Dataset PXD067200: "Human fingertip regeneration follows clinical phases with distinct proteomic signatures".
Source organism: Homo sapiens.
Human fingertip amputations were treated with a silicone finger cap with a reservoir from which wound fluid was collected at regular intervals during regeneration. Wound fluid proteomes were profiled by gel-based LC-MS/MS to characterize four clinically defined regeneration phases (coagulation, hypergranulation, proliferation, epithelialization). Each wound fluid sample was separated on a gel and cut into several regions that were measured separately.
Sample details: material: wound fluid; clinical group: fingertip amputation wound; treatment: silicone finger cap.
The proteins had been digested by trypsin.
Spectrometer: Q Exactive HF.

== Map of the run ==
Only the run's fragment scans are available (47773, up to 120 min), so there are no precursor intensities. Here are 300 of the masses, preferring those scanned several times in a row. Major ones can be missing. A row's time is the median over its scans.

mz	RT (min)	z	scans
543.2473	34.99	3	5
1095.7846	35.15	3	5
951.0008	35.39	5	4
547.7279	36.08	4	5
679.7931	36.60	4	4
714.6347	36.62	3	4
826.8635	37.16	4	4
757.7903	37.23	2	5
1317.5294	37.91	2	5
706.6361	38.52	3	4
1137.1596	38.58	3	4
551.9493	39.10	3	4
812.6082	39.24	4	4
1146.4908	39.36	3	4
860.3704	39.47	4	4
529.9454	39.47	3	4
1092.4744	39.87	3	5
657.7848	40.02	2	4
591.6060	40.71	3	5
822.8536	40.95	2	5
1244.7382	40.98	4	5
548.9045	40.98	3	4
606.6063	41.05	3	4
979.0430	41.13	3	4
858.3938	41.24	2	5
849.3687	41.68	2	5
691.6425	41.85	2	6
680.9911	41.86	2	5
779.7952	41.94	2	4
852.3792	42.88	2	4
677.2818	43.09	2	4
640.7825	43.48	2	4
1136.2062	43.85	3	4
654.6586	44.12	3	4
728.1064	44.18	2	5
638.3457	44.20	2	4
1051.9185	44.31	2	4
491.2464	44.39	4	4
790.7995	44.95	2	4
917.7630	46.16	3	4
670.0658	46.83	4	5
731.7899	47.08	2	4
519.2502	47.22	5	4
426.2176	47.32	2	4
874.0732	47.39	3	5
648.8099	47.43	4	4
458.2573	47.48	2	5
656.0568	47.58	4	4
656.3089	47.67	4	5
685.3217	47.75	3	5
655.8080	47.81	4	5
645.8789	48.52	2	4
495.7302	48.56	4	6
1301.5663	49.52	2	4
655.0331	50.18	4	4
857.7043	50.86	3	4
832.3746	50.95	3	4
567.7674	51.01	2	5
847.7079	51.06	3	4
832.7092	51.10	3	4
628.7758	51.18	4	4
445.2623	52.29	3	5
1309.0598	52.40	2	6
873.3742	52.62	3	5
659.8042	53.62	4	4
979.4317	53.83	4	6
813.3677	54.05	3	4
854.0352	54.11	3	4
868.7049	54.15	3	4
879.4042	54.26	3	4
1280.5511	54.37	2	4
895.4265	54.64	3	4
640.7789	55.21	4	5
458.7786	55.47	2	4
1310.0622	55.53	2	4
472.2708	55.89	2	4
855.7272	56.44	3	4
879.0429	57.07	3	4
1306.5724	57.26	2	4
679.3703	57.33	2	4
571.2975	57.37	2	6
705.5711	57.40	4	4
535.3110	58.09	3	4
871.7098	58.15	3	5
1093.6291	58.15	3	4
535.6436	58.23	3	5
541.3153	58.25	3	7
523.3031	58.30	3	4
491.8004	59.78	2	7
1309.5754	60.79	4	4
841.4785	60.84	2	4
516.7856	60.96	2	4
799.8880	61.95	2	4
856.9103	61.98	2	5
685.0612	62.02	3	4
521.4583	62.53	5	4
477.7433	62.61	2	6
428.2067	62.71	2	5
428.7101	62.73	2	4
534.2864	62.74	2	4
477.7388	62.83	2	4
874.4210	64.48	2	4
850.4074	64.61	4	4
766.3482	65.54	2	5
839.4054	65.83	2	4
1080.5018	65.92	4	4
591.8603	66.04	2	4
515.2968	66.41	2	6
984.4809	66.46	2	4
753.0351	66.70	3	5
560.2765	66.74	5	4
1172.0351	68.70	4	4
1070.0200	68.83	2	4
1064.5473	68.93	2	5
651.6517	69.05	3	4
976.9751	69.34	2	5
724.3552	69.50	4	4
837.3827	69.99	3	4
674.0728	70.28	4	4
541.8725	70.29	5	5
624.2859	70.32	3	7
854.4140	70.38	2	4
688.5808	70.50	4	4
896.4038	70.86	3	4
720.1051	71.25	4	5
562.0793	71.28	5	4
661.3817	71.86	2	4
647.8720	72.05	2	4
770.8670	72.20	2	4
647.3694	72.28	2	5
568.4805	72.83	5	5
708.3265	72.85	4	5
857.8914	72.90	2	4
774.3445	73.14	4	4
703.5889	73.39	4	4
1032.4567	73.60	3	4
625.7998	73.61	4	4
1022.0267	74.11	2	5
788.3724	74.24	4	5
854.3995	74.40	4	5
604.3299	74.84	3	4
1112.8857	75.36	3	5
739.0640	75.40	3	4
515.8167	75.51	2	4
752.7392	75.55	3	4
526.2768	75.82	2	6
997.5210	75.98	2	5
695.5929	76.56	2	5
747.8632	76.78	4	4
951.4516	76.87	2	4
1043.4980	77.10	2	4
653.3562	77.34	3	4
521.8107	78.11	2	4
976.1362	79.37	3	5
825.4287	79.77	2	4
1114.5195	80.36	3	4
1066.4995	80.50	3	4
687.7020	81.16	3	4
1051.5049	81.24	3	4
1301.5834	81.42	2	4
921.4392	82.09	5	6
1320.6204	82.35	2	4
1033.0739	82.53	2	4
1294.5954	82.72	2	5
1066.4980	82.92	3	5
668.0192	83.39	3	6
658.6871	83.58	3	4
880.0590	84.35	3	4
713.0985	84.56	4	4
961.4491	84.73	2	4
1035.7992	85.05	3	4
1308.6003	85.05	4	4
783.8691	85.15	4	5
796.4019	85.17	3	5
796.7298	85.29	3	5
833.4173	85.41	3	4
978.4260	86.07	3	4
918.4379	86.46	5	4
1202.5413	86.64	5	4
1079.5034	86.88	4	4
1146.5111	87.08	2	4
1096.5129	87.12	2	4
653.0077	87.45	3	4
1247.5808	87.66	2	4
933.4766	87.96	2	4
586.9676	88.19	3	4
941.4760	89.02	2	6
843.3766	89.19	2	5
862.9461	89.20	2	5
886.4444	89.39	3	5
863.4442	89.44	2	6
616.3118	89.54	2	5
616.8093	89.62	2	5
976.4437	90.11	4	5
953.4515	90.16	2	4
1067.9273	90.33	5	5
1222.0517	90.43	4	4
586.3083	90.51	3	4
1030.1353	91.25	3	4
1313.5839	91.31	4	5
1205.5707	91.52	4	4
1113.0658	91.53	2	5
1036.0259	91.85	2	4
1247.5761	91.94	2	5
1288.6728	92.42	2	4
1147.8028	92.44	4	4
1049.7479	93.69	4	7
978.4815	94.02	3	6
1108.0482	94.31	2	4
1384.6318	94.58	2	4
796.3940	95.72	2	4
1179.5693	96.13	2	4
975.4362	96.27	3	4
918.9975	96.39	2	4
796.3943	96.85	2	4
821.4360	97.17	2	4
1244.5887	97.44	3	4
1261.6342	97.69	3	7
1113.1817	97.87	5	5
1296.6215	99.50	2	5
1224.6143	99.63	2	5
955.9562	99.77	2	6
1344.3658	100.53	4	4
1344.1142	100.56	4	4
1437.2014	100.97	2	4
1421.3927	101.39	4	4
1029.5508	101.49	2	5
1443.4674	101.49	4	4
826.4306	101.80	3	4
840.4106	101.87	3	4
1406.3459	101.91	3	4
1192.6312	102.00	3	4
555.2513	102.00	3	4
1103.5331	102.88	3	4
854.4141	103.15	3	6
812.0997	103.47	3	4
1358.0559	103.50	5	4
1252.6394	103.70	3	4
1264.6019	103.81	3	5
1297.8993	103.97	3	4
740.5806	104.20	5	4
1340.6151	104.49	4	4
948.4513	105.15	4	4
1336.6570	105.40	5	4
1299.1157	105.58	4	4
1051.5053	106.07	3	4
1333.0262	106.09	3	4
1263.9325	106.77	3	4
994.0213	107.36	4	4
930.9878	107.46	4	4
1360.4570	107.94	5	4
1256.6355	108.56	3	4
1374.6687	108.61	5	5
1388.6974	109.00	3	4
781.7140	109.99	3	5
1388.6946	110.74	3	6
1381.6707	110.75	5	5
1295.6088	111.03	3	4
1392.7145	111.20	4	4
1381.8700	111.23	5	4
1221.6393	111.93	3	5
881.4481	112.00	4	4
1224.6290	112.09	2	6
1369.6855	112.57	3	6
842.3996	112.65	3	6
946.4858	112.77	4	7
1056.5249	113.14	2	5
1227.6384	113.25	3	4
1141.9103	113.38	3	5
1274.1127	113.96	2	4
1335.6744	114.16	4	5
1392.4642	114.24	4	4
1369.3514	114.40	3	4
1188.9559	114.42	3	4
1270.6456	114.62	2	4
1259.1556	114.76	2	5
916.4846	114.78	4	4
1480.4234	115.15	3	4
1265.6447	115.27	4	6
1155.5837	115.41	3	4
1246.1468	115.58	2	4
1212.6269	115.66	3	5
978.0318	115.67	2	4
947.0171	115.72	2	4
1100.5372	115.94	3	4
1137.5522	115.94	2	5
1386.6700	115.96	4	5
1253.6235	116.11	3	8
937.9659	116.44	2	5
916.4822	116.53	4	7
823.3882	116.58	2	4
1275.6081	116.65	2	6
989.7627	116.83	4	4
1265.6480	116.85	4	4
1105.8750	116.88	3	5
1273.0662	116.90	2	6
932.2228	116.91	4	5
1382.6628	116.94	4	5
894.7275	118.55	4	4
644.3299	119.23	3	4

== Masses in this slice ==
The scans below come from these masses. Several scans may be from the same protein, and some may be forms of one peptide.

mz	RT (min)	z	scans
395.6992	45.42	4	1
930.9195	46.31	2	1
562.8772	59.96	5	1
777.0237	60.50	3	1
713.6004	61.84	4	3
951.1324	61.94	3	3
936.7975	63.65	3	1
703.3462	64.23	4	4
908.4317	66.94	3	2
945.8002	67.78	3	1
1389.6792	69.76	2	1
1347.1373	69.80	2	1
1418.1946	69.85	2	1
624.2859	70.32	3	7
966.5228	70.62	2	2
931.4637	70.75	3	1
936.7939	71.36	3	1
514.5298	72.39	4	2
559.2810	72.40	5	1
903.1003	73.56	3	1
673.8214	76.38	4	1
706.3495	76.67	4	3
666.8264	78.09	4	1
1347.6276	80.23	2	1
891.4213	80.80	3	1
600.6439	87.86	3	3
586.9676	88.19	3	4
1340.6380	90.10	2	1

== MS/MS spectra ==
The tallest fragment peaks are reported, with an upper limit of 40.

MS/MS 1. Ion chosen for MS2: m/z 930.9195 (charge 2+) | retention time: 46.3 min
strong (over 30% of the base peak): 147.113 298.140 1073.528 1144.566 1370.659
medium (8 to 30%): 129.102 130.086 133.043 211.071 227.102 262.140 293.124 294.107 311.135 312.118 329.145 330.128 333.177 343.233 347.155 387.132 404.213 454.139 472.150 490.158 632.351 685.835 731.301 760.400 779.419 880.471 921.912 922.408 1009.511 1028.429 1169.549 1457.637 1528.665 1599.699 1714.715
Peak labels:
| m/z | ion |
|---|---|
| 129.102 | y1-H2O |
| 130.086 | y1-NH3 |
| 133.043 | immonium C(cam) |
| 147.113 | y1 |
| 262.140 | y2 |
| 333.177 | y3 |
| 404.213 | y4 |
| 632.351 | b5 |
| 779.419 | b6 |
| 880.471 | b7 |
| 921.912 | prec-H2O 2+ |
| 922.408 | prec-NH3 2+ |
| 1009.511 | b8 |
| 1169.549 | b9 |
| 1457.637 | b11 |
| 1528.665 | b12 |
| 1599.699 | b13 |
| 1714.715 | b14 |
Peptide: RYK(+42.01)AAFTEC(+57.02)C(+57.02)QAADK
How sure: probable
Protein: Albumin (ALB, P02768)

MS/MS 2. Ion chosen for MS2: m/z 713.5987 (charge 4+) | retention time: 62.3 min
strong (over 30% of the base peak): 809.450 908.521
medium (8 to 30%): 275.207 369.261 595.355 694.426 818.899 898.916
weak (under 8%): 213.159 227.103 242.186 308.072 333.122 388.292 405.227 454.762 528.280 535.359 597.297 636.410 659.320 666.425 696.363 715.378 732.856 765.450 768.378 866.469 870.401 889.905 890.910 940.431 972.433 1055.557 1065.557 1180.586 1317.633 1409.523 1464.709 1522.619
Peak labels:
| m/z | ion |
|---|---|
| 213.159 | b2 |
| 227.103 | internal PE |
| 242.186 | internal LK |
| 275.207 | y2 |
| 308.072 | internal M(+15.99)C(+57.02) |
| 333.122 | internal C(+57.02)TA |
| 369.261 | b3 |
| 388.292 | y3 |
| 405.227 | b7 2+ |
| 454.762 | b8 2+ |
| 528.280 | b9 2+ |
| 535.359 | y4 |
| 595.355 | b5 |
| 636.410 | y5 |
| 659.320 | y10 2+ |
| 666.425 | a6 |
| 694.426 | b6 |
| 732.856 | y11 2+ |
| 765.450 | y6 |
| 768.378 | y12 2+ |
| 809.450 | b7 |
| 818.899 | y13 2+ |
| 889.905 | y14-H2O 2+ |
| 898.916 | y14 2+ |
| 908.521 | b8 |
| 940.431 | y15-CH4SO 2+ |
| 972.433 | y15 2+ |
| 1055.557 | b9 |
| 1065.557 | y8 |
| 1180.586 | y9 |
| 1317.633 | y10 |
| 1464.709 | y11 |
Peptide: LVRPEVDVM(+15.99)C(+57.02)TAFHDNE(+57.02)ETFLKK
How sure: likely
Protein: Albumin (ALB, P02768), if the peptide is right

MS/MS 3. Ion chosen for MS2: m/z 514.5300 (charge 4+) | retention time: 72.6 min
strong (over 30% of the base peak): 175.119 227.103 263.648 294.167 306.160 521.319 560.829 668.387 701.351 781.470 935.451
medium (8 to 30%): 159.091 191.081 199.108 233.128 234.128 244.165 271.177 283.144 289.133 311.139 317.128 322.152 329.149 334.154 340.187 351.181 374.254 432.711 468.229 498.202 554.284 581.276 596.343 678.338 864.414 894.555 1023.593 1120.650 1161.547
Peak labels:
| m/z | ion |
|---|---|
| 175.119 | y1 |
| 199.108 | internal PE-CO |
| 227.103 | internal PE |
| 283.144 | internal YF-CO |
| 294.167 | b2 |
| 311.139 | internal YF |
| 340.187 | internal PEL |
| 351.181 | b5 2+ |
| 374.254 | y3 |
| 432.711 | b6 2+ |
| 468.229 | b7 2+ |
| 521.319 | y4 |
| 554.284 | b4 |
| 560.829 | y9 2+ |
| 581.276 | b9 2+ |
| 596.343 | y10 2+ |
| 668.387 | y5 |
| 701.351 | b5 |
| 781.470 | y6 |
| 864.414 | b6 |
| 894.555 | y7 |
| 935.451 | b7 |
| 1023.593 | y8 |
| 1120.650 | y9 |
| 1161.547 | b9 |
Peptide: RHPYFYAPELLFFAKR
How sure: confident
Protein: Albumin (ALB, P02768)

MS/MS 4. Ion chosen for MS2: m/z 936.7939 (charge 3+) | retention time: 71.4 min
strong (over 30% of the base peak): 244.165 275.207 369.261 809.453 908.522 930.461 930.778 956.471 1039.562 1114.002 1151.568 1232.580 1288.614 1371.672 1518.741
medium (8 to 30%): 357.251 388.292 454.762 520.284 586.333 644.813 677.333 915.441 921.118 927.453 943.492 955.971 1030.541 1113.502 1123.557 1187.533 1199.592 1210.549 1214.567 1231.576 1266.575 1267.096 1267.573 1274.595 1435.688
Peak labels:
| m/z | ion |
|---|---|
| 275.207 | y2 |
| 369.261 | b3 |
| 388.292 | y3 |
| 454.762 | b8 2+ |
| 520.284 | b9 2+ |
| 677.333 | b12-H2O 2+ |
| 809.453 | b7 |
| 908.522 | b8 |
| 1039.562 | b9 |
| 1199.592 | b10 |
| 1371.672 | b12 |
| 1518.741 | b13 |
Peptide: LVRPEVDVMC(+57.02)TAFH(+15.99)DNE(+14.02)ETFLKK
How sure: unlikely
Protein: Albumin (ALB, P02768), if the peptide is right

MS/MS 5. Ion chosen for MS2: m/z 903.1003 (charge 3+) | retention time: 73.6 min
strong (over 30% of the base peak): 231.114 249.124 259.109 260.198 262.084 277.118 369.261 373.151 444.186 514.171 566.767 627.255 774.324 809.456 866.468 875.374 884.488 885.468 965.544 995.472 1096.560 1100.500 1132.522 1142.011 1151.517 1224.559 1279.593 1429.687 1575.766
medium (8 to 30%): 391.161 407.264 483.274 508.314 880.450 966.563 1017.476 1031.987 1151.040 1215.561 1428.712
Peak labels:
| m/z | ion |
|---|---|
| 231.114 | internal TF-H2O |
| 249.124 | internal TF |
| 260.198 | y2 |
| 262.084 | internal C(+57.02)T |
| 369.261 | b3 |
| 407.264 | y3 |
| 483.274 | b8 2+ |
| 508.314 | y4 |
| 566.767 | y9 2+ |
| 866.468 | b7 |
| 880.450 | y7 |
| 965.544 | b8 |
| 995.472 | y8 |
| 1096.560 | b9 |
| 1100.500 | b18 2+ |
| 1132.522 | y9 |
| 1142.011 | b19-H2O 2+ |
| 1151.040 | b19 2+ |
| 1215.561 | b20-H2O 2+ |
| 1224.559 | b20 2+ |
| 1279.593 | y10 |
| 1428.712 | b12 |
| 1575.766 | b13 |
Peptide: LVRPEVD(+57.02)VMC(+57.02)TAFHDNEETFLK
How sure: unlikely
Also possible: LVRPE(+57.02)VDVMC(+57.02)TAFHDNEETFLK (unlikely)
The site of the modification is ambiguous.
Protein: Albumin (ALB, P02768), if the peptide is right

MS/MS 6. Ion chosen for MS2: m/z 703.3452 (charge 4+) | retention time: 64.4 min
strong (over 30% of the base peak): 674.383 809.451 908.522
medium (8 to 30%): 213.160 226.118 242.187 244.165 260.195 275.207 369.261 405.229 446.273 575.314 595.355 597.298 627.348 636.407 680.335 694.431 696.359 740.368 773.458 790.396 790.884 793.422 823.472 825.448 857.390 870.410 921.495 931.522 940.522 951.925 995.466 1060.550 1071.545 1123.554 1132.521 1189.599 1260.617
Peak labels: none
Peptide: unassigned

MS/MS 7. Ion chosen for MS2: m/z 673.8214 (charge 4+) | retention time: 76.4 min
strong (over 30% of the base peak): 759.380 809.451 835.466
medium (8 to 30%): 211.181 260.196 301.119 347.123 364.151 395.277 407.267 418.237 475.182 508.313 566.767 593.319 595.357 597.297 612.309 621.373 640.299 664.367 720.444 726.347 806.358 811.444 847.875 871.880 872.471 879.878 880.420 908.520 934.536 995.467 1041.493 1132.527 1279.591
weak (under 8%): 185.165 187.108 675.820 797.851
Peak labels:
| m/z | ion |
|---|---|
| 211.181 | a2 |
| 260.196 | y2 |
| 395.277 | b3 |
| 407.267 | y3 |
| 418.237 | b7 2+ |
| 508.313 | y4 |
| 566.767 | y9 2+ |
| 621.373 | b5 |
| 640.299 | y10 2+ |
| 675.820 | y11 2+ |
| 720.444 | b6 |
| 726.347 | y12 2+ |
| 797.851 | y13-NH3 2+ |
| 806.358 | y13 2+ |
| 835.466 | b7 |
| 847.875 | y14-CH4SO 2+ |
| 879.878 | y14 2+ |
| 934.536 | b8 |
| 995.467 | y8 |
| 1132.527 | y9 |
| 1279.591 | y10 |
Peptide: (+26.02)-LVRPEVDVM(+15.99)C(+57.02)TAFHDNEETFLK
How sure: probable
Protein: Albumin (ALB, P02768)

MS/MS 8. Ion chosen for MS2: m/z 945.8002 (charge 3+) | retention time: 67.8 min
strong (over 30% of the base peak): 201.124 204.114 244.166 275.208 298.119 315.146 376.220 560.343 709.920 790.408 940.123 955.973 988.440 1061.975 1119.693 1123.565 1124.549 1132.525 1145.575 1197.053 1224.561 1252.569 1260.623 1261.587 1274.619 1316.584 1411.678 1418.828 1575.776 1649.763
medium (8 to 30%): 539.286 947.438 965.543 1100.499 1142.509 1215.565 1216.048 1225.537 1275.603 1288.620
Peak labels:
| m/z | ion |
|---|---|
| 275.208 | y2 |
| 940.123 | prec-NH3 3+ |
| 965.543 | b8 |
| 1100.499 | b18 2+ |
| 1123.565 | y9 |
| 1142.509 | b19-NH3 2+ |
| 1215.565 | b20-H2O 2+ |
| 1216.048 | b20-NH3 2+ |
| 1224.561 | b20 2+ |
| 1225.537 | y20-NH3 2+ |
| 1260.623 | y10 |
| 1411.678 | b12-NH3 |
| 1575.776 | b13 |
Peptide: LVRPE(+57.02)VDVMC(+57.02)TAFHDNEETFLKK
How sure: unlikely
Also possible: LVRPEVD(+57.02)VMC(+57.02)TAFHDNEETFLKK (unlikely)
The site of the modification is ambiguous.
Protein: Albumin (ALB, P02768), if the peptide is right

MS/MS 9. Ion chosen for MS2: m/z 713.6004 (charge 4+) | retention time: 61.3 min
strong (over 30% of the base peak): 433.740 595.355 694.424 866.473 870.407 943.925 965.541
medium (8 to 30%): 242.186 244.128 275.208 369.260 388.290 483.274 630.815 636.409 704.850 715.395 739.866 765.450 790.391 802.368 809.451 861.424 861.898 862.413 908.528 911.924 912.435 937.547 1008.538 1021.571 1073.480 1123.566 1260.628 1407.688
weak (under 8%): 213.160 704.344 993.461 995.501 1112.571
Peak labels:
| m/z | ion |
|---|---|
| 213.160 | b2 |
| 242.186 | internal LK |
| 275.208 | y2 |
| 369.260 | b3 |
| 388.290 | y3 |
| 433.740 | b7 2+ |
| 483.274 | b8 2+ |
| 595.355 | b5 |
| 630.815 | y10 2+ |
| 636.409 | y5 |
| 694.424 | b6 |
| 704.344 | y11 2+ |
| 704.850 | y11 2+ M+1 |
| 739.866 | y12 2+ |
| 765.450 | y6 |
| 790.391 | y13 2+ |
| 861.898 | y14-NH3 2+ |
| 866.473 | b7 |
| 870.407 | y14 2+ |
| 911.924 | y15-CH4SO 2+ |
| 937.547 | a8 |
| 943.925 | y15 2+ |
| 965.541 | b8 |
| 993.461 | y16 2+ |
| 1008.538 | y8 |
| 1112.571 | b9 |
| 1123.566 | y9 |
| 1260.628 | y10 |
| 1407.688 | y11 |
Peptide: LVRPEVD(+57.02)VM(+15.99)C(+57.02)TAFHDNEETFLKK
How sure: probable
Protein: Albumin (ALB, P02768)

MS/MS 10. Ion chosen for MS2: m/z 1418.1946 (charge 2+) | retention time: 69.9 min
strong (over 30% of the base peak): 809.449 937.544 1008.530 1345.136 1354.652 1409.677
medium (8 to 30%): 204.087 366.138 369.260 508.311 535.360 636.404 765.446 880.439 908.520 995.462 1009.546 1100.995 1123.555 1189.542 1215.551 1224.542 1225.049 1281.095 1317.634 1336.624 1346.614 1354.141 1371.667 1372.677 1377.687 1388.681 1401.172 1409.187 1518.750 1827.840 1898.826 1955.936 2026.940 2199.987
Relative to scan 9, the neutral mass is about 16.00 Da lighter. Shared peaks include that scan's b3, y5, y6, y8 and y9.
Peak labels:
| m/z | ion |
|---|---|
| 369.260 | b3 |
| 535.360 | y4 |
| 636.404 | y5 |
| 765.446 | y6 |
| 809.449 | b7 |
| 908.520 | b8 |
| 1008.530 | y8 |
| 1123.555 | y9 |
| 1215.551 | b20-H2O 2+ |
| 1224.542 | b20 2+ |
| 1225.049 | y20-H2O 2+ |
| 1281.095 | b21 2+ |
| 1317.634 | y10 |
| 1336.624 | b22-NH3 2+ |
| 1345.136 | b22 2+ |
| 1354.652 | b12-NH3 |
| 1371.667 | b12 |
| 1372.677 | b12 M+1 |
| 1409.187 | prec-H2O 2+ |
| 1409.677 | prec-NH3 2+ |
| 1518.750 | b13 |
| 1827.840 | b15 |
| 2026.940 | y16 |
| 2199.987 | b18 |
Peptide: LVRPEVDVMC(+57.02)TAFH(+57.02)DNEETFLKK
How sure: probable
Protein: Albumin (ALB, P02768)

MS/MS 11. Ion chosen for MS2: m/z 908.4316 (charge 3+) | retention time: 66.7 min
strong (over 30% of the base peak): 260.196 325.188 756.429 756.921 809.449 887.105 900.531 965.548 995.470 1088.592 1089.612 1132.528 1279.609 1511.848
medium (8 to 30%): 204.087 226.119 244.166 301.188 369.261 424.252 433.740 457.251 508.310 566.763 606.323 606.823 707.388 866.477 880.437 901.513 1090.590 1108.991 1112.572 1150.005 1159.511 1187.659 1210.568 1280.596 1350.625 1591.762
Peak labels:
| m/z | ion |
|---|---|
| 260.196 | y2 |
| 369.261 | b3 |
| 433.740 | b7 2+ |
| 508.310 | y4 |
| 566.763 | y9 2+ |
| 866.477 | b7 |
| 880.437 | y7 |
| 965.548 | b8 |
| 995.470 | y8 |
| 1112.572 | b9 |
| 1132.528 | y9 |
| 1150.005 | b19-H2O 2+ |
| 1279.609 | y10 |
| 1280.596 | b21-NH3 2+ |
| 1350.625 | y11 |
| 1591.762 | b13 |
Peptide: LVRPE(+57.02)VDVM(+15.99)C(+57.02)TAFHDNEETFLK
How sure: unlikely
Also possible: LVRPEVD(+57.02)VM(+15.99)C(+57.02)TAFHDNEETFLK (unlikely)
The site of the modification is ambiguous.
Protein: Albumin (ALB, P02768), if the peptide is right

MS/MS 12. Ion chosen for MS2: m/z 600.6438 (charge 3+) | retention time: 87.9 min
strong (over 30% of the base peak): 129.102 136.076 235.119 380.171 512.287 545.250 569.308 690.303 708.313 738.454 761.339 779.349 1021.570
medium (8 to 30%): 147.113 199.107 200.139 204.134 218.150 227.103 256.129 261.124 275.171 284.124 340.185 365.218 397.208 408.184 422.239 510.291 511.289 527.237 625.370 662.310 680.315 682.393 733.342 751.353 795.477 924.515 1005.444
Peak labels:
| m/z | ion |
|---|---|
| 129.102 | y1-H2O |
| 136.076 | immonium Y |
| 147.113 | y1 |
| 200.139 | y2-H2O |
| 218.150 | y2 |
| 235.119 | b2 |
| 256.129 | internal PE(+57.02)-CO |
| 261.124 | internal PY |
| 284.124 | internal PE(+57.02) |
| 365.218 | y3 |
| 380.171 | b3-H2O |
| 397.208 | internal PE(+57.02)L |
| 510.291 | internal PE(+57.02)LL |
| 511.289 | y8 2+ |
| 512.287 | y4 |
| 527.237 | b4-H2O |
| 545.250 | b4 |
| 625.370 | y5 |
| 680.315 | a5 |
| 690.303 | b5-H2O |
| 708.313 | b5 |
| 738.454 | y6 |
| 751.353 | a6 |
| 761.339 | b6-H2O |
| 779.349 | b6 |
| 924.515 | y7 |
| 1021.570 | y8 |
Peptide: HPYFYAPE(+57.02)LLFFAK
How sure: possible
Protein: Albumin (ALB, P02768), if the peptide is right

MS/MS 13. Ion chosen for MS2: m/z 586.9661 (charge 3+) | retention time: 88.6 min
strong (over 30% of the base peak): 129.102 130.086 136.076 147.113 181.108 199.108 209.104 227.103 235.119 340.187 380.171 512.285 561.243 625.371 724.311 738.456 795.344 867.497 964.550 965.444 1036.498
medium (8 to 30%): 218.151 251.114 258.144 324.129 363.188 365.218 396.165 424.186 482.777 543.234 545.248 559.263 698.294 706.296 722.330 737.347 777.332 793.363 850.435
Peak labels:
| m/z | ion |
|---|---|
| 129.102 | y1-H2O |
| 130.086 | y1-NH3 |
| 136.076 | immonium Y |
| 147.113 | y1 |
| 199.108 | internal PE-CO |
| 218.151 | y2 |
| 227.103 | internal PE |
| 251.114 | b2 |
| 340.187 | internal PEL |
| 365.218 | y3 |
| 396.165 | b3-H2O |
| 482.777 | y8 2+ |
| 512.285 | y4 |
| 543.234 | b4-H2O |
| 561.243 | b4 |
| 625.371 | y5 |
| 706.296 | b5-H2O |
| 724.311 | b5 |
| 738.456 | y6 |
| 777.332 | b6-H2O |
| 795.344 | b6 |
| 867.497 | y7 |
| 964.550 | y8 |
Peptide: H(+15.99)PYFYAPELLFFAK
How sure: possible
Also possible: HP(+15.99)YFYAPELLFFAK (unlikely)
The site of the modification is ambiguous.
Protein: Albumin (ALB, P02768), if the peptide is right

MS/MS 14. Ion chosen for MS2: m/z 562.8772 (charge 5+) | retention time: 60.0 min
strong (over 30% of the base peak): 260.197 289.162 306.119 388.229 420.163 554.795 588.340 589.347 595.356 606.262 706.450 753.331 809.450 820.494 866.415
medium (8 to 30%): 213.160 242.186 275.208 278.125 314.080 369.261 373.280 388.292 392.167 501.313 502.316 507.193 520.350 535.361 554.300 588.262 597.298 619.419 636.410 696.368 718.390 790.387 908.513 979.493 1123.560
Peak labels:
| m/z | ion |
|---|---|
| 213.160 | b2 |
| 275.208 | y2 |
| 369.261 | b3 |
| 388.292 | y3 |
| 535.361 | y4 |
| 595.356 | b5 |
| 636.410 | y5 |
| 809.450 | b7 |
| 908.513 | b8 |
| 1123.560 | y9 |
Peptide: LVRPEVDVM(+15.99)C(+57.02)TAFH(+15.99)DNEETFLKK
How sure: unlikely
Protein: Albumin (ALB, P02768), if the peptide is right

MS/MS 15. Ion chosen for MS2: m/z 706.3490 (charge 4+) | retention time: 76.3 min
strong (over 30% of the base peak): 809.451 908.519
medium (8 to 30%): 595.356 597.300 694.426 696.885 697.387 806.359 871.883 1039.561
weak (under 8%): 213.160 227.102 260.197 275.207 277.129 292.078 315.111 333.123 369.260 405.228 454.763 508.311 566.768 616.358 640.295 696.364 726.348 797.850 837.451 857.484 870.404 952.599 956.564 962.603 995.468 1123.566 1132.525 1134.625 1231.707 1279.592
Peak labels: none
Peptide: no confident match

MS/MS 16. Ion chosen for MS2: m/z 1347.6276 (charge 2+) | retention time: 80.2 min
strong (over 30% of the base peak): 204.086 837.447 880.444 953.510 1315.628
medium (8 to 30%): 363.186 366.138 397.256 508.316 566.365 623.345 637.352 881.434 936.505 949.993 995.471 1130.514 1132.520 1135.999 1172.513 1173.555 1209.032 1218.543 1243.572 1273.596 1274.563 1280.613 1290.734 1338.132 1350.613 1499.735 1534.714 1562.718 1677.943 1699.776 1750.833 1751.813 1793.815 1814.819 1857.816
Compared with scan 7, the neutral mass is about 1.98 Da heavier. The peaks in common include that scan's y4, y8 and y9. Shifted by that mass: scan 7's b3 to 397.256, b5 to 623.345, b7 to 837.447, b8 to 936.505.
Peak labels:
| m/z | ion |
|---|---|
| 397.256 | b3 |
| 508.316 | y4 |
| 623.345 | b5 |
| 637.352 | y5 |
| 837.447 | b7 |
| 880.444 | y7 |
| 936.505 | b8 |
| 995.471 | y8 |
| 1132.520 | y9 |
| 1135.999 | b19-NH3 2+ |
| 1209.032 | b20-H2O 2+ |
| 1218.543 | y20-H2O 2+ |
| 1243.572 | b10 |
| 1274.563 | b21 2+ |
| 1315.628 | prec-CH4SO 2+ |
| 1350.613 | y11 |
| 1562.718 | b13 |
| 1699.776 | b14 |
| 1793.815 | y15-CH4SO |
| 1814.819 | b15 |
| 1857.816 | y15 |
Peptide: (+27.99)-LVRPEVDVM(+15.99)C(+57.02)TAFHDNEETFLK
How sure: probable
Protein: Albumin (ALB, P02768)

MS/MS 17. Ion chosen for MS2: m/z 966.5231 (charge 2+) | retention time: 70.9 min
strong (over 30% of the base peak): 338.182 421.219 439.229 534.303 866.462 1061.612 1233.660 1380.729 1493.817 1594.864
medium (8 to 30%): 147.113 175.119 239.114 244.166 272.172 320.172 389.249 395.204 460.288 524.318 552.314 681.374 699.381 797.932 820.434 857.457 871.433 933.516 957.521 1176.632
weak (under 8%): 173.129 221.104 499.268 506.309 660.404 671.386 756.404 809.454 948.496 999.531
Peak labels:
| m/z | ion |
|---|---|
| 173.129 | a2 |
| 175.119 | y1 |
| 221.104 | internal HT-H2O |
| 239.114 | internal HT |
| 320.172 | b3-H2O |
| 338.182 | b3 |
| 389.249 | y3 |
| 421.219 | b4-H2O |
| 439.229 | b4 |
| 460.288 | y4 |
| 499.268 | internal HTLF |
| 524.318 | a5 |
| 534.303 | b5-H2O |
| 552.314 | b5 |
| 660.404 | y6 |
| 671.386 | a6 |
| 681.374 | b6-H2O |
| 699.381 | b6 |
| 756.404 | b7 |
| 797.932 | y14 2+ |
| 820.434 | y7 |
| 857.457 | y15-H2O 2+ |
| 866.462 | y15 2+ |
| 871.433 | b8 |
| 933.516 | y8 |
| 957.521 | prec-H2O 2+ |
| 999.531 | b9 |
| 1061.612 | y9 |
| 1176.632 | y10 |
| 1233.660 | y11 |
| 1380.729 | y12 |
| 1493.817 | y13 |
| 1594.864 | y14 |
Peptide: SLHTLFGDKLC(+57.02)TVATLR
How sure: confident
Protein: Albumin (ALB, P02768)

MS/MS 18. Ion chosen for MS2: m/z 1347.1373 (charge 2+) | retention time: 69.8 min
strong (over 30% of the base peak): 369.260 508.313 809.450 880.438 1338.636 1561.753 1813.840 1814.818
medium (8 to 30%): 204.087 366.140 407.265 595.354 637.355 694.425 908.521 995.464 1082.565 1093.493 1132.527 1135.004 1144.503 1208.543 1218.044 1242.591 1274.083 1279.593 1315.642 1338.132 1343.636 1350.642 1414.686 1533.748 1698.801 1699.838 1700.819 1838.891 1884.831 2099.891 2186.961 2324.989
Peak labels: none
Peptide: unidentified

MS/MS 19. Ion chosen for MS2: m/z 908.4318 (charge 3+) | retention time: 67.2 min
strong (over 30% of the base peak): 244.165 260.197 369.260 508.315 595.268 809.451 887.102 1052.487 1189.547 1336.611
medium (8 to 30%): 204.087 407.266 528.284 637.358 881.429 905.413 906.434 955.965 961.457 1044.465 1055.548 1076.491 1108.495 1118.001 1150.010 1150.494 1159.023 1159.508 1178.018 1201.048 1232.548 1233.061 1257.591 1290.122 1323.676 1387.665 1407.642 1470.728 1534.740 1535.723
Peak labels:
| m/z | ion |
|---|---|
| 260.197 | y2 |
| 369.260 | b3 |
| 407.266 | y3 |
| 508.315 | y4 |
| 528.284 | b9 2+ |
| 595.268 | y9 2+ |
| 637.358 | y5 |
| 809.451 | b7 |
| 887.102 | prec-CH4SO 3+ |
| 1052.487 | y8 |
| 1055.548 | b9 |
| 1108.495 | b18 2+ |
| 1150.010 | b19-H2O 2+ |
| 1150.494 | b19-NH3 2+ |
| 1159.023 | b19 2+ |
| 1178.018 | y19 2+ |
| 1189.547 | y9 |
| 1232.548 | b20 2+ |
| 1323.676 | b12-CH4SO |
| 1336.611 | y10 |
| 1387.665 | b12 |
| 1407.642 | y11 |
| 1534.740 | b13 |
Peptide: LVRPEVDVM(+15.99)C(+57.02)TAFHDNE(+57.02)ETFLK
How sure: unlikely
Also possible: LVRPEVDVM(+15.99)C(+57.02)TAFHD(+57.02)NEETFLK (unlikely)
The site of the modification is ambiguous.
Protein: Albumin (ALB, P02768), if the peptide is right

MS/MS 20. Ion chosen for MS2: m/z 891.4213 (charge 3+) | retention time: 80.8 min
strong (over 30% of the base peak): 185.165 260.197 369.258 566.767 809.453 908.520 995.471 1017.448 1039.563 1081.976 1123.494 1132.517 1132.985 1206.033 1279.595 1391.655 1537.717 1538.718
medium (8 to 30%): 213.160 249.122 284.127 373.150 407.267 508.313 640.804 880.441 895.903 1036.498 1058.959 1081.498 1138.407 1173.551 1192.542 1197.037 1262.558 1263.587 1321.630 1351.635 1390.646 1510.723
Peak labels: none
Peptide: no confident match

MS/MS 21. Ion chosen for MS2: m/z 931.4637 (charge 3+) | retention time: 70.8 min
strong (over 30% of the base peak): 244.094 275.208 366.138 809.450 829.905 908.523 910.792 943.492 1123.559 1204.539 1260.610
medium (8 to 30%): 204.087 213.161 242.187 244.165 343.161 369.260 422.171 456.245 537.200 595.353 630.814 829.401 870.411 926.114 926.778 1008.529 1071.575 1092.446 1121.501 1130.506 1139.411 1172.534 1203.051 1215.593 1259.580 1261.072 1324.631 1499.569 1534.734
Peak labels:
| m/z | ion |
|---|---|
| 213.161 | b2 |
| 275.208 | y2 |
| 369.260 | b3 |
| 595.353 | b5 |
| 630.814 | y10 2+ |
| 809.450 | b7 |
| 908.523 | b8 |
| 1008.529 | y8 |
| 1123.559 | y9 |
| 1203.051 | b20 2+ |
| 1259.580 | b21 2+ |
| 1260.610 | y10 |
Peptide: LVRPEVDVMC(+71.04)TAFHDNEETFLKK
How sure: unlikely
Protein: Albumin (ALB, P02768), if the peptide is right

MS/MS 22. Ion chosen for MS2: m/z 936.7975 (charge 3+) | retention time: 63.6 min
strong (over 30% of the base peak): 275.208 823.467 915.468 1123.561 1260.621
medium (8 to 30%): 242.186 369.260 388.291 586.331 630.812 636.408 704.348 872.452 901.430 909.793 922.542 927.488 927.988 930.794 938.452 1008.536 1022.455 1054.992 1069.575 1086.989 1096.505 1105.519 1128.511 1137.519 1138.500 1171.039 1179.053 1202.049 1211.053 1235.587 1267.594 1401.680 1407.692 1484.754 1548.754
Relative to scan 9, this peptide measures about 43.00 Da lighter. Recurring here: scan 9's y3, y5, y8, y9, y10, y10 2+, y11 and y11 2+. Moved by the same mass: that scan's b7 to 823.467, b8 to 922.542, b9 to 1069.575.
Peak labels:
| m/z | ion |
|---|---|
| 242.186 | internal LK |
| 275.208 | y2 |
| 369.260 | b3 |
| 388.291 | y3 |
| 630.812 | y10 2+ |
| 636.408 | y5 |
| 704.348 | y11 2+ |
| 823.467 | b7 |
| 915.468 | prec-CH4SO 3+ |
| 922.542 | b8 |
| 930.794 | prec-H2O 3+ |
| 1008.536 | y8 |
| 1069.575 | b9 |
| 1086.989 | b18 2+ |
| 1123.561 | y9 |
| 1128.511 | b19-H2O 2+ |
| 1137.519 | b19 2+ |
| 1202.049 | b20-H2O 2+ |
| 1211.053 | b20 2+ |
| 1260.621 | y10 |
| 1267.594 | b21 2+ |
| 1401.680 | b12 |
| 1407.692 | y11 |
| 1484.754 | b13-CH4SO |
| 1548.754 | b13 |
Peptide: LVRPE(+14.02)VDVM(+15.99)C(+57.02)TAFHDNEETFLKK
How sure: possible
Also possible: LVRPEVD(+14.02)VM(+15.99)C(+57.02)TAFHDNEETFLKK (unlikely)
The site of the modification is ambiguous.
Protein: Albumin (ALB, P02768)

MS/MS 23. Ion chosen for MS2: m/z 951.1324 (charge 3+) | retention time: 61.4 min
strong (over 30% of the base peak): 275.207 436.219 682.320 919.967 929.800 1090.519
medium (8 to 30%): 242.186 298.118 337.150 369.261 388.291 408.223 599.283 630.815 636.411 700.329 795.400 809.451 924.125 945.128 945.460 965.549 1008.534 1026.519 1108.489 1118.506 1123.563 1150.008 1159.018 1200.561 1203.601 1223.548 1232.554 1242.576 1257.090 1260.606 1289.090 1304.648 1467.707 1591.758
The same neutral mass and time as scan 9, whose b8, y2, y3, y5, y8, y9, y10 and y10 2+ are here too. So it is probably the same peptide, though this scan can't settle it alone.
Peak labels: none
Peptide: no peptide assigned

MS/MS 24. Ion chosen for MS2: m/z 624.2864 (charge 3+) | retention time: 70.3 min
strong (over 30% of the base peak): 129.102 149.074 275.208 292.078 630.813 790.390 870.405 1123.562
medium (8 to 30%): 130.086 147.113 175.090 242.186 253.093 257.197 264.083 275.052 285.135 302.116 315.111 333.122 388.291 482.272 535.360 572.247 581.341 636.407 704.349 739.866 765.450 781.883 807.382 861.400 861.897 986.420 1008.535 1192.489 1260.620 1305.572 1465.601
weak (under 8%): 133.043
Against scan 10, the neutral mass is about 964.54 Da lighter. The peaks in common include scan 10's y4, y5, y6, y8 and y9.
Peak labels:
| m/z | ion |
|---|---|
| 129.102 | y1-H2O |
| 130.086 | y1-NH3 |
| 133.043 | immonium C(cam) |
| 147.113 | y1 |
| 242.186 | internal LK |
| 253.093 | internal HD |
| 257.197 | y2-H2O |
| 264.083 | a2 |
| 275.208 | y2 |
| 285.135 | internal FH |
| 292.078 | b2 |
| 315.111 | internal C(+57.02)TA-H2O |
| 333.122 | internal C(+57.02)TA |
| 388.291 | y3 |
| 535.360 | y4 |
| 630.813 | y10 2+ |
| 636.407 | y5 |
| 704.349 | y11 2+ |
| 739.866 | y12 2+ |
| 765.450 | y6 |
| 781.883 | y13-NH3 2+ |
| 790.390 | y13 2+ |
| 861.400 | y14-H2O 2+ |
| 861.897 | y14-NH3 2+ |
| 870.405 | y14 2+ |
| 1008.535 | y8 |
| 1123.562 | y9 |
| 1260.620 | y10 |
Peptide: MC(+57.02)TAFHDNEETFLKK
How sure: confident
Protein: Albumin (ALB, P02768)

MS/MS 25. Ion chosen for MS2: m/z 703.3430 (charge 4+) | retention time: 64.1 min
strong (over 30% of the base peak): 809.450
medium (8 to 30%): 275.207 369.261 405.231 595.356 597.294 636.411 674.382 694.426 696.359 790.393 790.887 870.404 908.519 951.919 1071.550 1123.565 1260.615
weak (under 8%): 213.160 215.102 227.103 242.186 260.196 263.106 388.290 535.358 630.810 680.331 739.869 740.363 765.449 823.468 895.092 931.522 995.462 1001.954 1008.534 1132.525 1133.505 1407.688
Compared with scan 10, this peptide measures about 25.03 Da lighter. The peaks in common include that scan's b3, b7, b8, y4, y5, y6, y8 and y9.
Peak labels:
| m/z | ion |
|---|---|
| 213.160 | b2 |
| 215.102 | internal VD |
| 227.103 | internal PE |
| 242.186 | internal LK |
| 263.106 | internal VM(+31.99) |
| 275.207 | y2 |
| 369.261 | b3 |
| 388.290 | y3 |
| 405.231 | b7 2+ |
| 535.358 | y4 |
| 595.356 | b5 |
| 630.810 | y10 2+ |
| 636.411 | y5 |
| 694.426 | b6 |
| 739.869 | y12 2+ |
| 765.449 | y6 |
| 790.393 | y13 2+ |
| 809.450 | b7 |
| 870.404 | y14 2+ |
| 908.519 | b8 |
| 951.919 | y15 2+ |
| 1008.534 | y8 |
| 1071.550 | b9 |
| 1123.565 | y9 |
| 1260.615 | y10 |
| 1407.688 | y11 |
Peptide: LVRPEVDVM(+31.99)C(+57.02)TAFHDNEETFLKK
How sure: probable
Protein: Albumin (ALB, P02768)

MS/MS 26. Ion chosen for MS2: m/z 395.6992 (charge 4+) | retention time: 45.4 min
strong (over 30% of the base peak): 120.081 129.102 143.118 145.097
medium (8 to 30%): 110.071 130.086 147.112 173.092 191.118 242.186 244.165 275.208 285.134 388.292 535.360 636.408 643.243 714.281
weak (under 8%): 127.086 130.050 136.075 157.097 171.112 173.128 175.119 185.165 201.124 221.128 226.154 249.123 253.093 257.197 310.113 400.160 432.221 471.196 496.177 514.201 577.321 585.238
Compared with scan 24, the neutral mass is about 291.07 Da lighter. Shared peaks include that scan's y1, y2, y3, y4 and y5.
Peak labels:
| m/z | ion |
|---|---|
| 110.071 | immonium H |
| 120.081 | immonium F |
| 129.102 | y1-H2O |
| 130.086 | y1-NH3 |
| 145.097 | a2 |
| 147.112 | y1 |
| 173.092 | b2 |
| 221.128 | internal TF-CO |
| 242.186 | internal LK |
| 249.123 | internal TF |
| 253.093 | internal HD |
| 257.197 | y2-H2O |
| 275.208 | y2 |
| 285.134 | internal FH |
| 388.292 | y3 |
| 400.160 | internal FHD |
| 471.196 | internal AFHD |
| 496.177 | internal HDNE |
| 514.201 | internal FHDN |
| 535.360 | y4 |
| 636.408 | y5 |
Peptide: TAFHDNEETFLKK
How sure: confident
Protein: Albumin (ALB, P02768)

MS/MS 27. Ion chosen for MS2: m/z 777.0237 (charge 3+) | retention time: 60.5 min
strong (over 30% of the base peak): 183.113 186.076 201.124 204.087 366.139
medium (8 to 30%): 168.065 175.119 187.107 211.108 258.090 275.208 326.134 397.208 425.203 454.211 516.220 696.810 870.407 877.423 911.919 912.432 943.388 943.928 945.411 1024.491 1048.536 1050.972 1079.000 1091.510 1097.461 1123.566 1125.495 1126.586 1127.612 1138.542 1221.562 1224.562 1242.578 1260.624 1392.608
Compared with scan 9, the neutral mass is about 522.32 Da lighter. The peaks in common include that scan's y2, y9, y10, y14 2+ and y15 2+.
Peak labels:
| m/z | ion |
|---|---|
| 201.124 | a2 |
| 211.108 | b2-H2O |
| 275.208 | y2 |
| 326.134 | b3-H2O |
| 425.203 | b4-H2O |
| 870.407 | y14 2+ |
| 943.928 | y15 2+ |
| 1050.972 | y17 2+ |
| 1091.510 | y18-H2O 2+ |
| 1123.566 | y9 |
| 1260.624 | y10 |
Peptide: EVDVM(+15.99)C(+57.02)TAFHDNEETFLKK
How sure: probable
Protein: Albumin (ALB, P02768)

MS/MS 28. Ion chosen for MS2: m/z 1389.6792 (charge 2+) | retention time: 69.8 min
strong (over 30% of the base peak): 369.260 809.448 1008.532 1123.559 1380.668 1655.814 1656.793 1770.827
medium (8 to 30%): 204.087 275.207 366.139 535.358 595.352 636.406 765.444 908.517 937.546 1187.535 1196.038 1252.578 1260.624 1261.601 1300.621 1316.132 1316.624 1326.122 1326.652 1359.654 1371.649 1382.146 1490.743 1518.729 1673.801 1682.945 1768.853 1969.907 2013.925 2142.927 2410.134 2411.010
Against scan 10, the neutral mass is about 57.03 Da lighter. Recurring here: that scan's b7, b8, b13, y4, y5, y6, y8 and y9. Shifted by that mass, divided by the ion's charge: that scan's b15 to 1770.827, b20 2+ to 1196.038, b21 2+ to 1252.578, b22 2+ to 1316.624, y10 to 1260.624.
Peak labels:
| m/z | ion |
|---|---|
| 275.207 | y2 |
| 369.260 | b3 |
| 535.358 | y4 |
| 595.352 | b5 |
| 636.406 | y5 |
| 765.444 | y6 |
| 809.448 | b7 |
| 908.517 | b8 |
| 1008.532 | y8 |
| 1123.559 | y9 |
| 1196.038 | b20 2+ |
| 1252.578 | b21 2+ |
| 1260.624 | y10 |
| 1316.624 | b22 2+ |
| 1380.668 | prec-H2O 2+ |
| 1490.743 | a13 |
| 1518.729 | b13 |
| 1770.827 | b15 |
| 1969.907 | y16 |
| 2013.925 | b17 |
Peptide: LVRPEVDVMC(+57.02)TAFHDNEETFLKK
How sure: confident
Protein: Albumin (ALB, P02768)

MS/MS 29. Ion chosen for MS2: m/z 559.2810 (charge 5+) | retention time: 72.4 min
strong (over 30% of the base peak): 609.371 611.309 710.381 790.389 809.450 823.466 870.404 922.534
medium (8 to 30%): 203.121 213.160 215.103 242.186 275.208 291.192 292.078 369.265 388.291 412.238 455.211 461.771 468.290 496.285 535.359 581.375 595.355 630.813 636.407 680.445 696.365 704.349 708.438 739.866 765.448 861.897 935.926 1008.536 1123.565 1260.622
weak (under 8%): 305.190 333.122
Compared with scan 28, the neutral mass is about 14.02 Da heavier. Recurring here: that scan's b3, y2, y4, y5, y6, y8, y9 and y10. Moved by the same mass: scan 28's b5 to 609.371, b7 to 823.466, b8 to 922.534.
Peak labels:
| m/z | ion |
|---|---|
| 213.160 | b2 |
| 215.103 | internal VD |
| 242.186 | internal LK |
| 275.208 | y2 |
| 292.078 | internal MC(+57.02) |
| 305.190 | b5 2+ |
| 333.122 | internal C(+57.02)TA |
| 369.265 | b3 |
| 388.291 | y3 |
| 412.238 | b7 2+ |
| 455.211 | internal PE(+14.02)VD |
| 461.771 | b8 2+ |
| 496.285 | internal VRPE(+14.02) |
| 535.359 | y4 |
| 581.375 | a5 |
| 609.371 | b5 |
| 630.813 | y10 2+ |
| 636.407 | y5 |
| 680.445 | a6 |
| 704.349 | y11 2+ |
| 708.438 | b6 |
| 739.866 | y12 2+ |
| 765.448 | y6 |
| 790.389 | y13 2+ |
| 823.466 | b7 |
| 861.897 | y14-NH3 2+ |
| 870.404 | y14 2+ |
| 922.534 | b8 |
| 935.926 | y15 2+ |
| 1008.536 | y8 |
| 1123.565 | y9 |
| 1260.622 | y10 |
Peptide: LVRPE(+14.02)VDVMC(+57.02)TAFHDNEETFLKK
How sure: likely
Also possible: LVR(+14.02)PEVDVMC(+57.02)TAFHDNEETFLKK (unlikely)
The site of the modification is ambiguous.
Protein: Albumin (ALB, P02768)

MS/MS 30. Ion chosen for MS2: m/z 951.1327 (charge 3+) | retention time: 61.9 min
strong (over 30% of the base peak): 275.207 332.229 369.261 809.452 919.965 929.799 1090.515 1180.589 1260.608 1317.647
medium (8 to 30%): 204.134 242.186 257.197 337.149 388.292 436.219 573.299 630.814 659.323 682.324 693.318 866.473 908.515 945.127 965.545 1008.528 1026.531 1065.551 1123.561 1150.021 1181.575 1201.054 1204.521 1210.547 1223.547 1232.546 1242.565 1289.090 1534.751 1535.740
The same neutral mass and time as scan 9, whose b7, b8, y2, y3, y8, y9, y10 and y10 2+ recur. So it is probably the same peptide, though this scan can't settle it alone.
Peak labels: none
Peptide: unknown

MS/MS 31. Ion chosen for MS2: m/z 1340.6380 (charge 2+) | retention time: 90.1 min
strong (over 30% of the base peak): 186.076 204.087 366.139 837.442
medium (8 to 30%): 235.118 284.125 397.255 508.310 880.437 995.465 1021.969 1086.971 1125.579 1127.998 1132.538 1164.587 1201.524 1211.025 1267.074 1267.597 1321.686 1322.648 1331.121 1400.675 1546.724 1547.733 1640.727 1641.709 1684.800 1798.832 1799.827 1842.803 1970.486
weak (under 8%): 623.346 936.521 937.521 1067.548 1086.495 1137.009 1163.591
Peak labels:
| m/z | ion |
|---|---|
| 508.310 | y4 |
| 880.437 | y7 |
| 995.465 | y8 |
| 1086.971 | b18 2+ |
| 1132.538 | y9 |
| 1211.025 | b20 2+ |
| 1267.597 | b21 2+ |
Peptide: LVRPE(+14.02)VDVM(+15.99)C(+57.02)TAFHDNEETFLK
How sure: unlikely
Also possible: LVR(+14.02)PEVDVM(+15.99)C(+57.02)TAFHDNEETFLK (unlikely); LVRPEVD(+14.02)VM(+15.99)C(+57.02)TAFHDNEETFLK (unlikely)
The site of the modification is ambiguous.
Protein: Albumin (ALB, P02768), if the peptide is right

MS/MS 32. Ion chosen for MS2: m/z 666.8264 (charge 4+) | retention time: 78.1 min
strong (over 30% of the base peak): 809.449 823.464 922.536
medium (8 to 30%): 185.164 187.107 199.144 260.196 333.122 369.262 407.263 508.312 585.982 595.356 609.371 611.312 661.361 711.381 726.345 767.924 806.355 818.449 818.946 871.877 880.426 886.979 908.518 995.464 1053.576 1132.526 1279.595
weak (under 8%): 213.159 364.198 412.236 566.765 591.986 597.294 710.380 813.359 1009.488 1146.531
Compared with scan 7, this peptide measures about 27.98 Da lighter. Recurring here: that scan's y3, y4, y8, y9, y9 2+, y10, y12 2+ and y13 2+.
Peak labels:
| m/z | ion |
|---|---|
| 185.164 | a2 |
| 213.159 | b2 |
| 260.196 | y2 |
| 333.122 | internal C(+57.02)TA |
| 369.262 | b3 |
| 407.263 | y3 |
| 412.236 | b7 2+ |
| 508.312 | y4 |
| 566.765 | y9 2+ |
| 609.371 | b5 |
| 726.345 | y12 2+ |
| 806.355 | y13 2+ |
| 823.464 | b7 |
| 871.877 | y14 2+ |
| 922.536 | b8 |
| 995.464 | y8 |
| 1053.576 | b9 |
| 1132.526 | y9 |
| 1279.595 | y10 |
Peptide: LVRPE(+14.02)VDVMC(+57.02)TAFHDNEETFLK
How sure: likely
Also possible: LVRPEVD(+14.02)VMC(+57.02)TAFHDNEETFLK (unlikely)
The site of the modification is ambiguous.
Protein: Albumin (ALB, P02768)

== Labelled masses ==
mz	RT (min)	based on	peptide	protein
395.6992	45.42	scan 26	TAFHDNEETFLKK	ALB
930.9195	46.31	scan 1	RYK(+42.01)AAFTEC(+57.02)C(+57.02)QAADK	ALB
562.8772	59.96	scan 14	LVRPEVDVM(+15.99)C(+57.02)TAFH(+15.99)DNEETFLKK (only a guess)	ALB, if the peptide is right
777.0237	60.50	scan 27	EVDVM(+15.99)C(+57.02)TAFHDNEETFLKK	ALB
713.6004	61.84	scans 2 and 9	LVRPEVD(+57.02)VM(+15.99)C(+57.02)TAFHDNEETFLKK	ALB
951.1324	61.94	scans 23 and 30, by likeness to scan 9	LVRPEVD(+57.02)VM(+15.99)C(+57.02)TAFHDNEETFLKK	ALB
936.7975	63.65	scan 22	LVRPE(+14.02)VDVM(+15.99)C(+57.02)TAFHDNEETFLKK (site uncertain)	ALB
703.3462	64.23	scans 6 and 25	LVRPEVDVM(+31.99)C(+57.02)TAFHDNEETFLKK	ALB
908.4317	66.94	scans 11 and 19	LVRPE(+57.02)VDVM(+15.99)C(+57.02)TAFHDNEETFLK (only a guess)	ALB, if the peptide is right
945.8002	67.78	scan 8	LVRPE(+57.02)VDVMC(+57.02)TAFHDNEETFLKK (only a guess)	ALB, if the peptide is right
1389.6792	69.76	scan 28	LVRPEVDVMC(+57.02)TAFHDNEETFLKK	ALB
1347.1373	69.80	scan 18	no label	-
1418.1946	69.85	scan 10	LVRPEVDVMC(+57.02)TAFH(+57.02)DNEETFLKK	ALB
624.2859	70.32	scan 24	MC(+57.02)TAFHDNEETFLKK	ALB
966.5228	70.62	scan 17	SLHTLFGDKLC(+57.02)TVATLR	ALB
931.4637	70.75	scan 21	LVRPEVDVMC(+71.04)TAFHDNEETFLKK (only a guess)	ALB, if the peptide is right
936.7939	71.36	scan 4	LVRPEVDVMC(+57.02)TAFH(+15.99)DNE(+14.02)ETFLKK (only a guess)	ALB, if the peptide is right
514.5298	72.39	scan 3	RHPYFYAPELLFFAKR	ALB
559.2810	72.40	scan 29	LVRPE(+14.02)VDVMC(+57.02)TAFHDNEETFLKK (site uncertain)	ALB
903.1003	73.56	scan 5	LVRPEVD(+57.02)VMC(+57.02)TAFHDNEETFLK (only a guess)	ALB, if the peptide is right
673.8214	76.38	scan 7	(+26.02)-LVRPEVDVM(+15.99)C(+57.02)TAFHDNEETFLK	ALB
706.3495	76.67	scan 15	no label	-
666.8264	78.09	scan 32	LVRPE(+14.02)VDVMC(+57.02)TAFHDNEETFLK (site uncertain)	ALB
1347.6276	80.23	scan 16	(+27.99)-LVRPEVDVM(+15.99)C(+57.02)TAFHDNEETFLK	ALB
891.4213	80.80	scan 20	no label	-
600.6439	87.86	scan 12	HPYFYAPE(+57.02)LLFFAK (only a guess)	ALB, if the peptide is right
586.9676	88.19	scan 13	H(+15.99)PYFYAPELLFFAK (only a guess)	ALB, if the peptide is right
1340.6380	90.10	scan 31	LVRPE(+14.02)VDVM(+15.99)C(+57.02)TAFHDNEETFLK (only a guess)	ALB, if the peptide is right

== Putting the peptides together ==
- Scans 1, 3, 7, 9, 10, 16, 17, 22, 24, 25, 26, 27, 28, 29 and 32: 8 peptides of Albumin (ALB, P02768). These scans cover residues 89-105, 139-161 and 169-198 of its 609 residues. Scans 2, 4, 5, 8, 11, 12, 13, 14, 19, 21 and 31 may belong here too.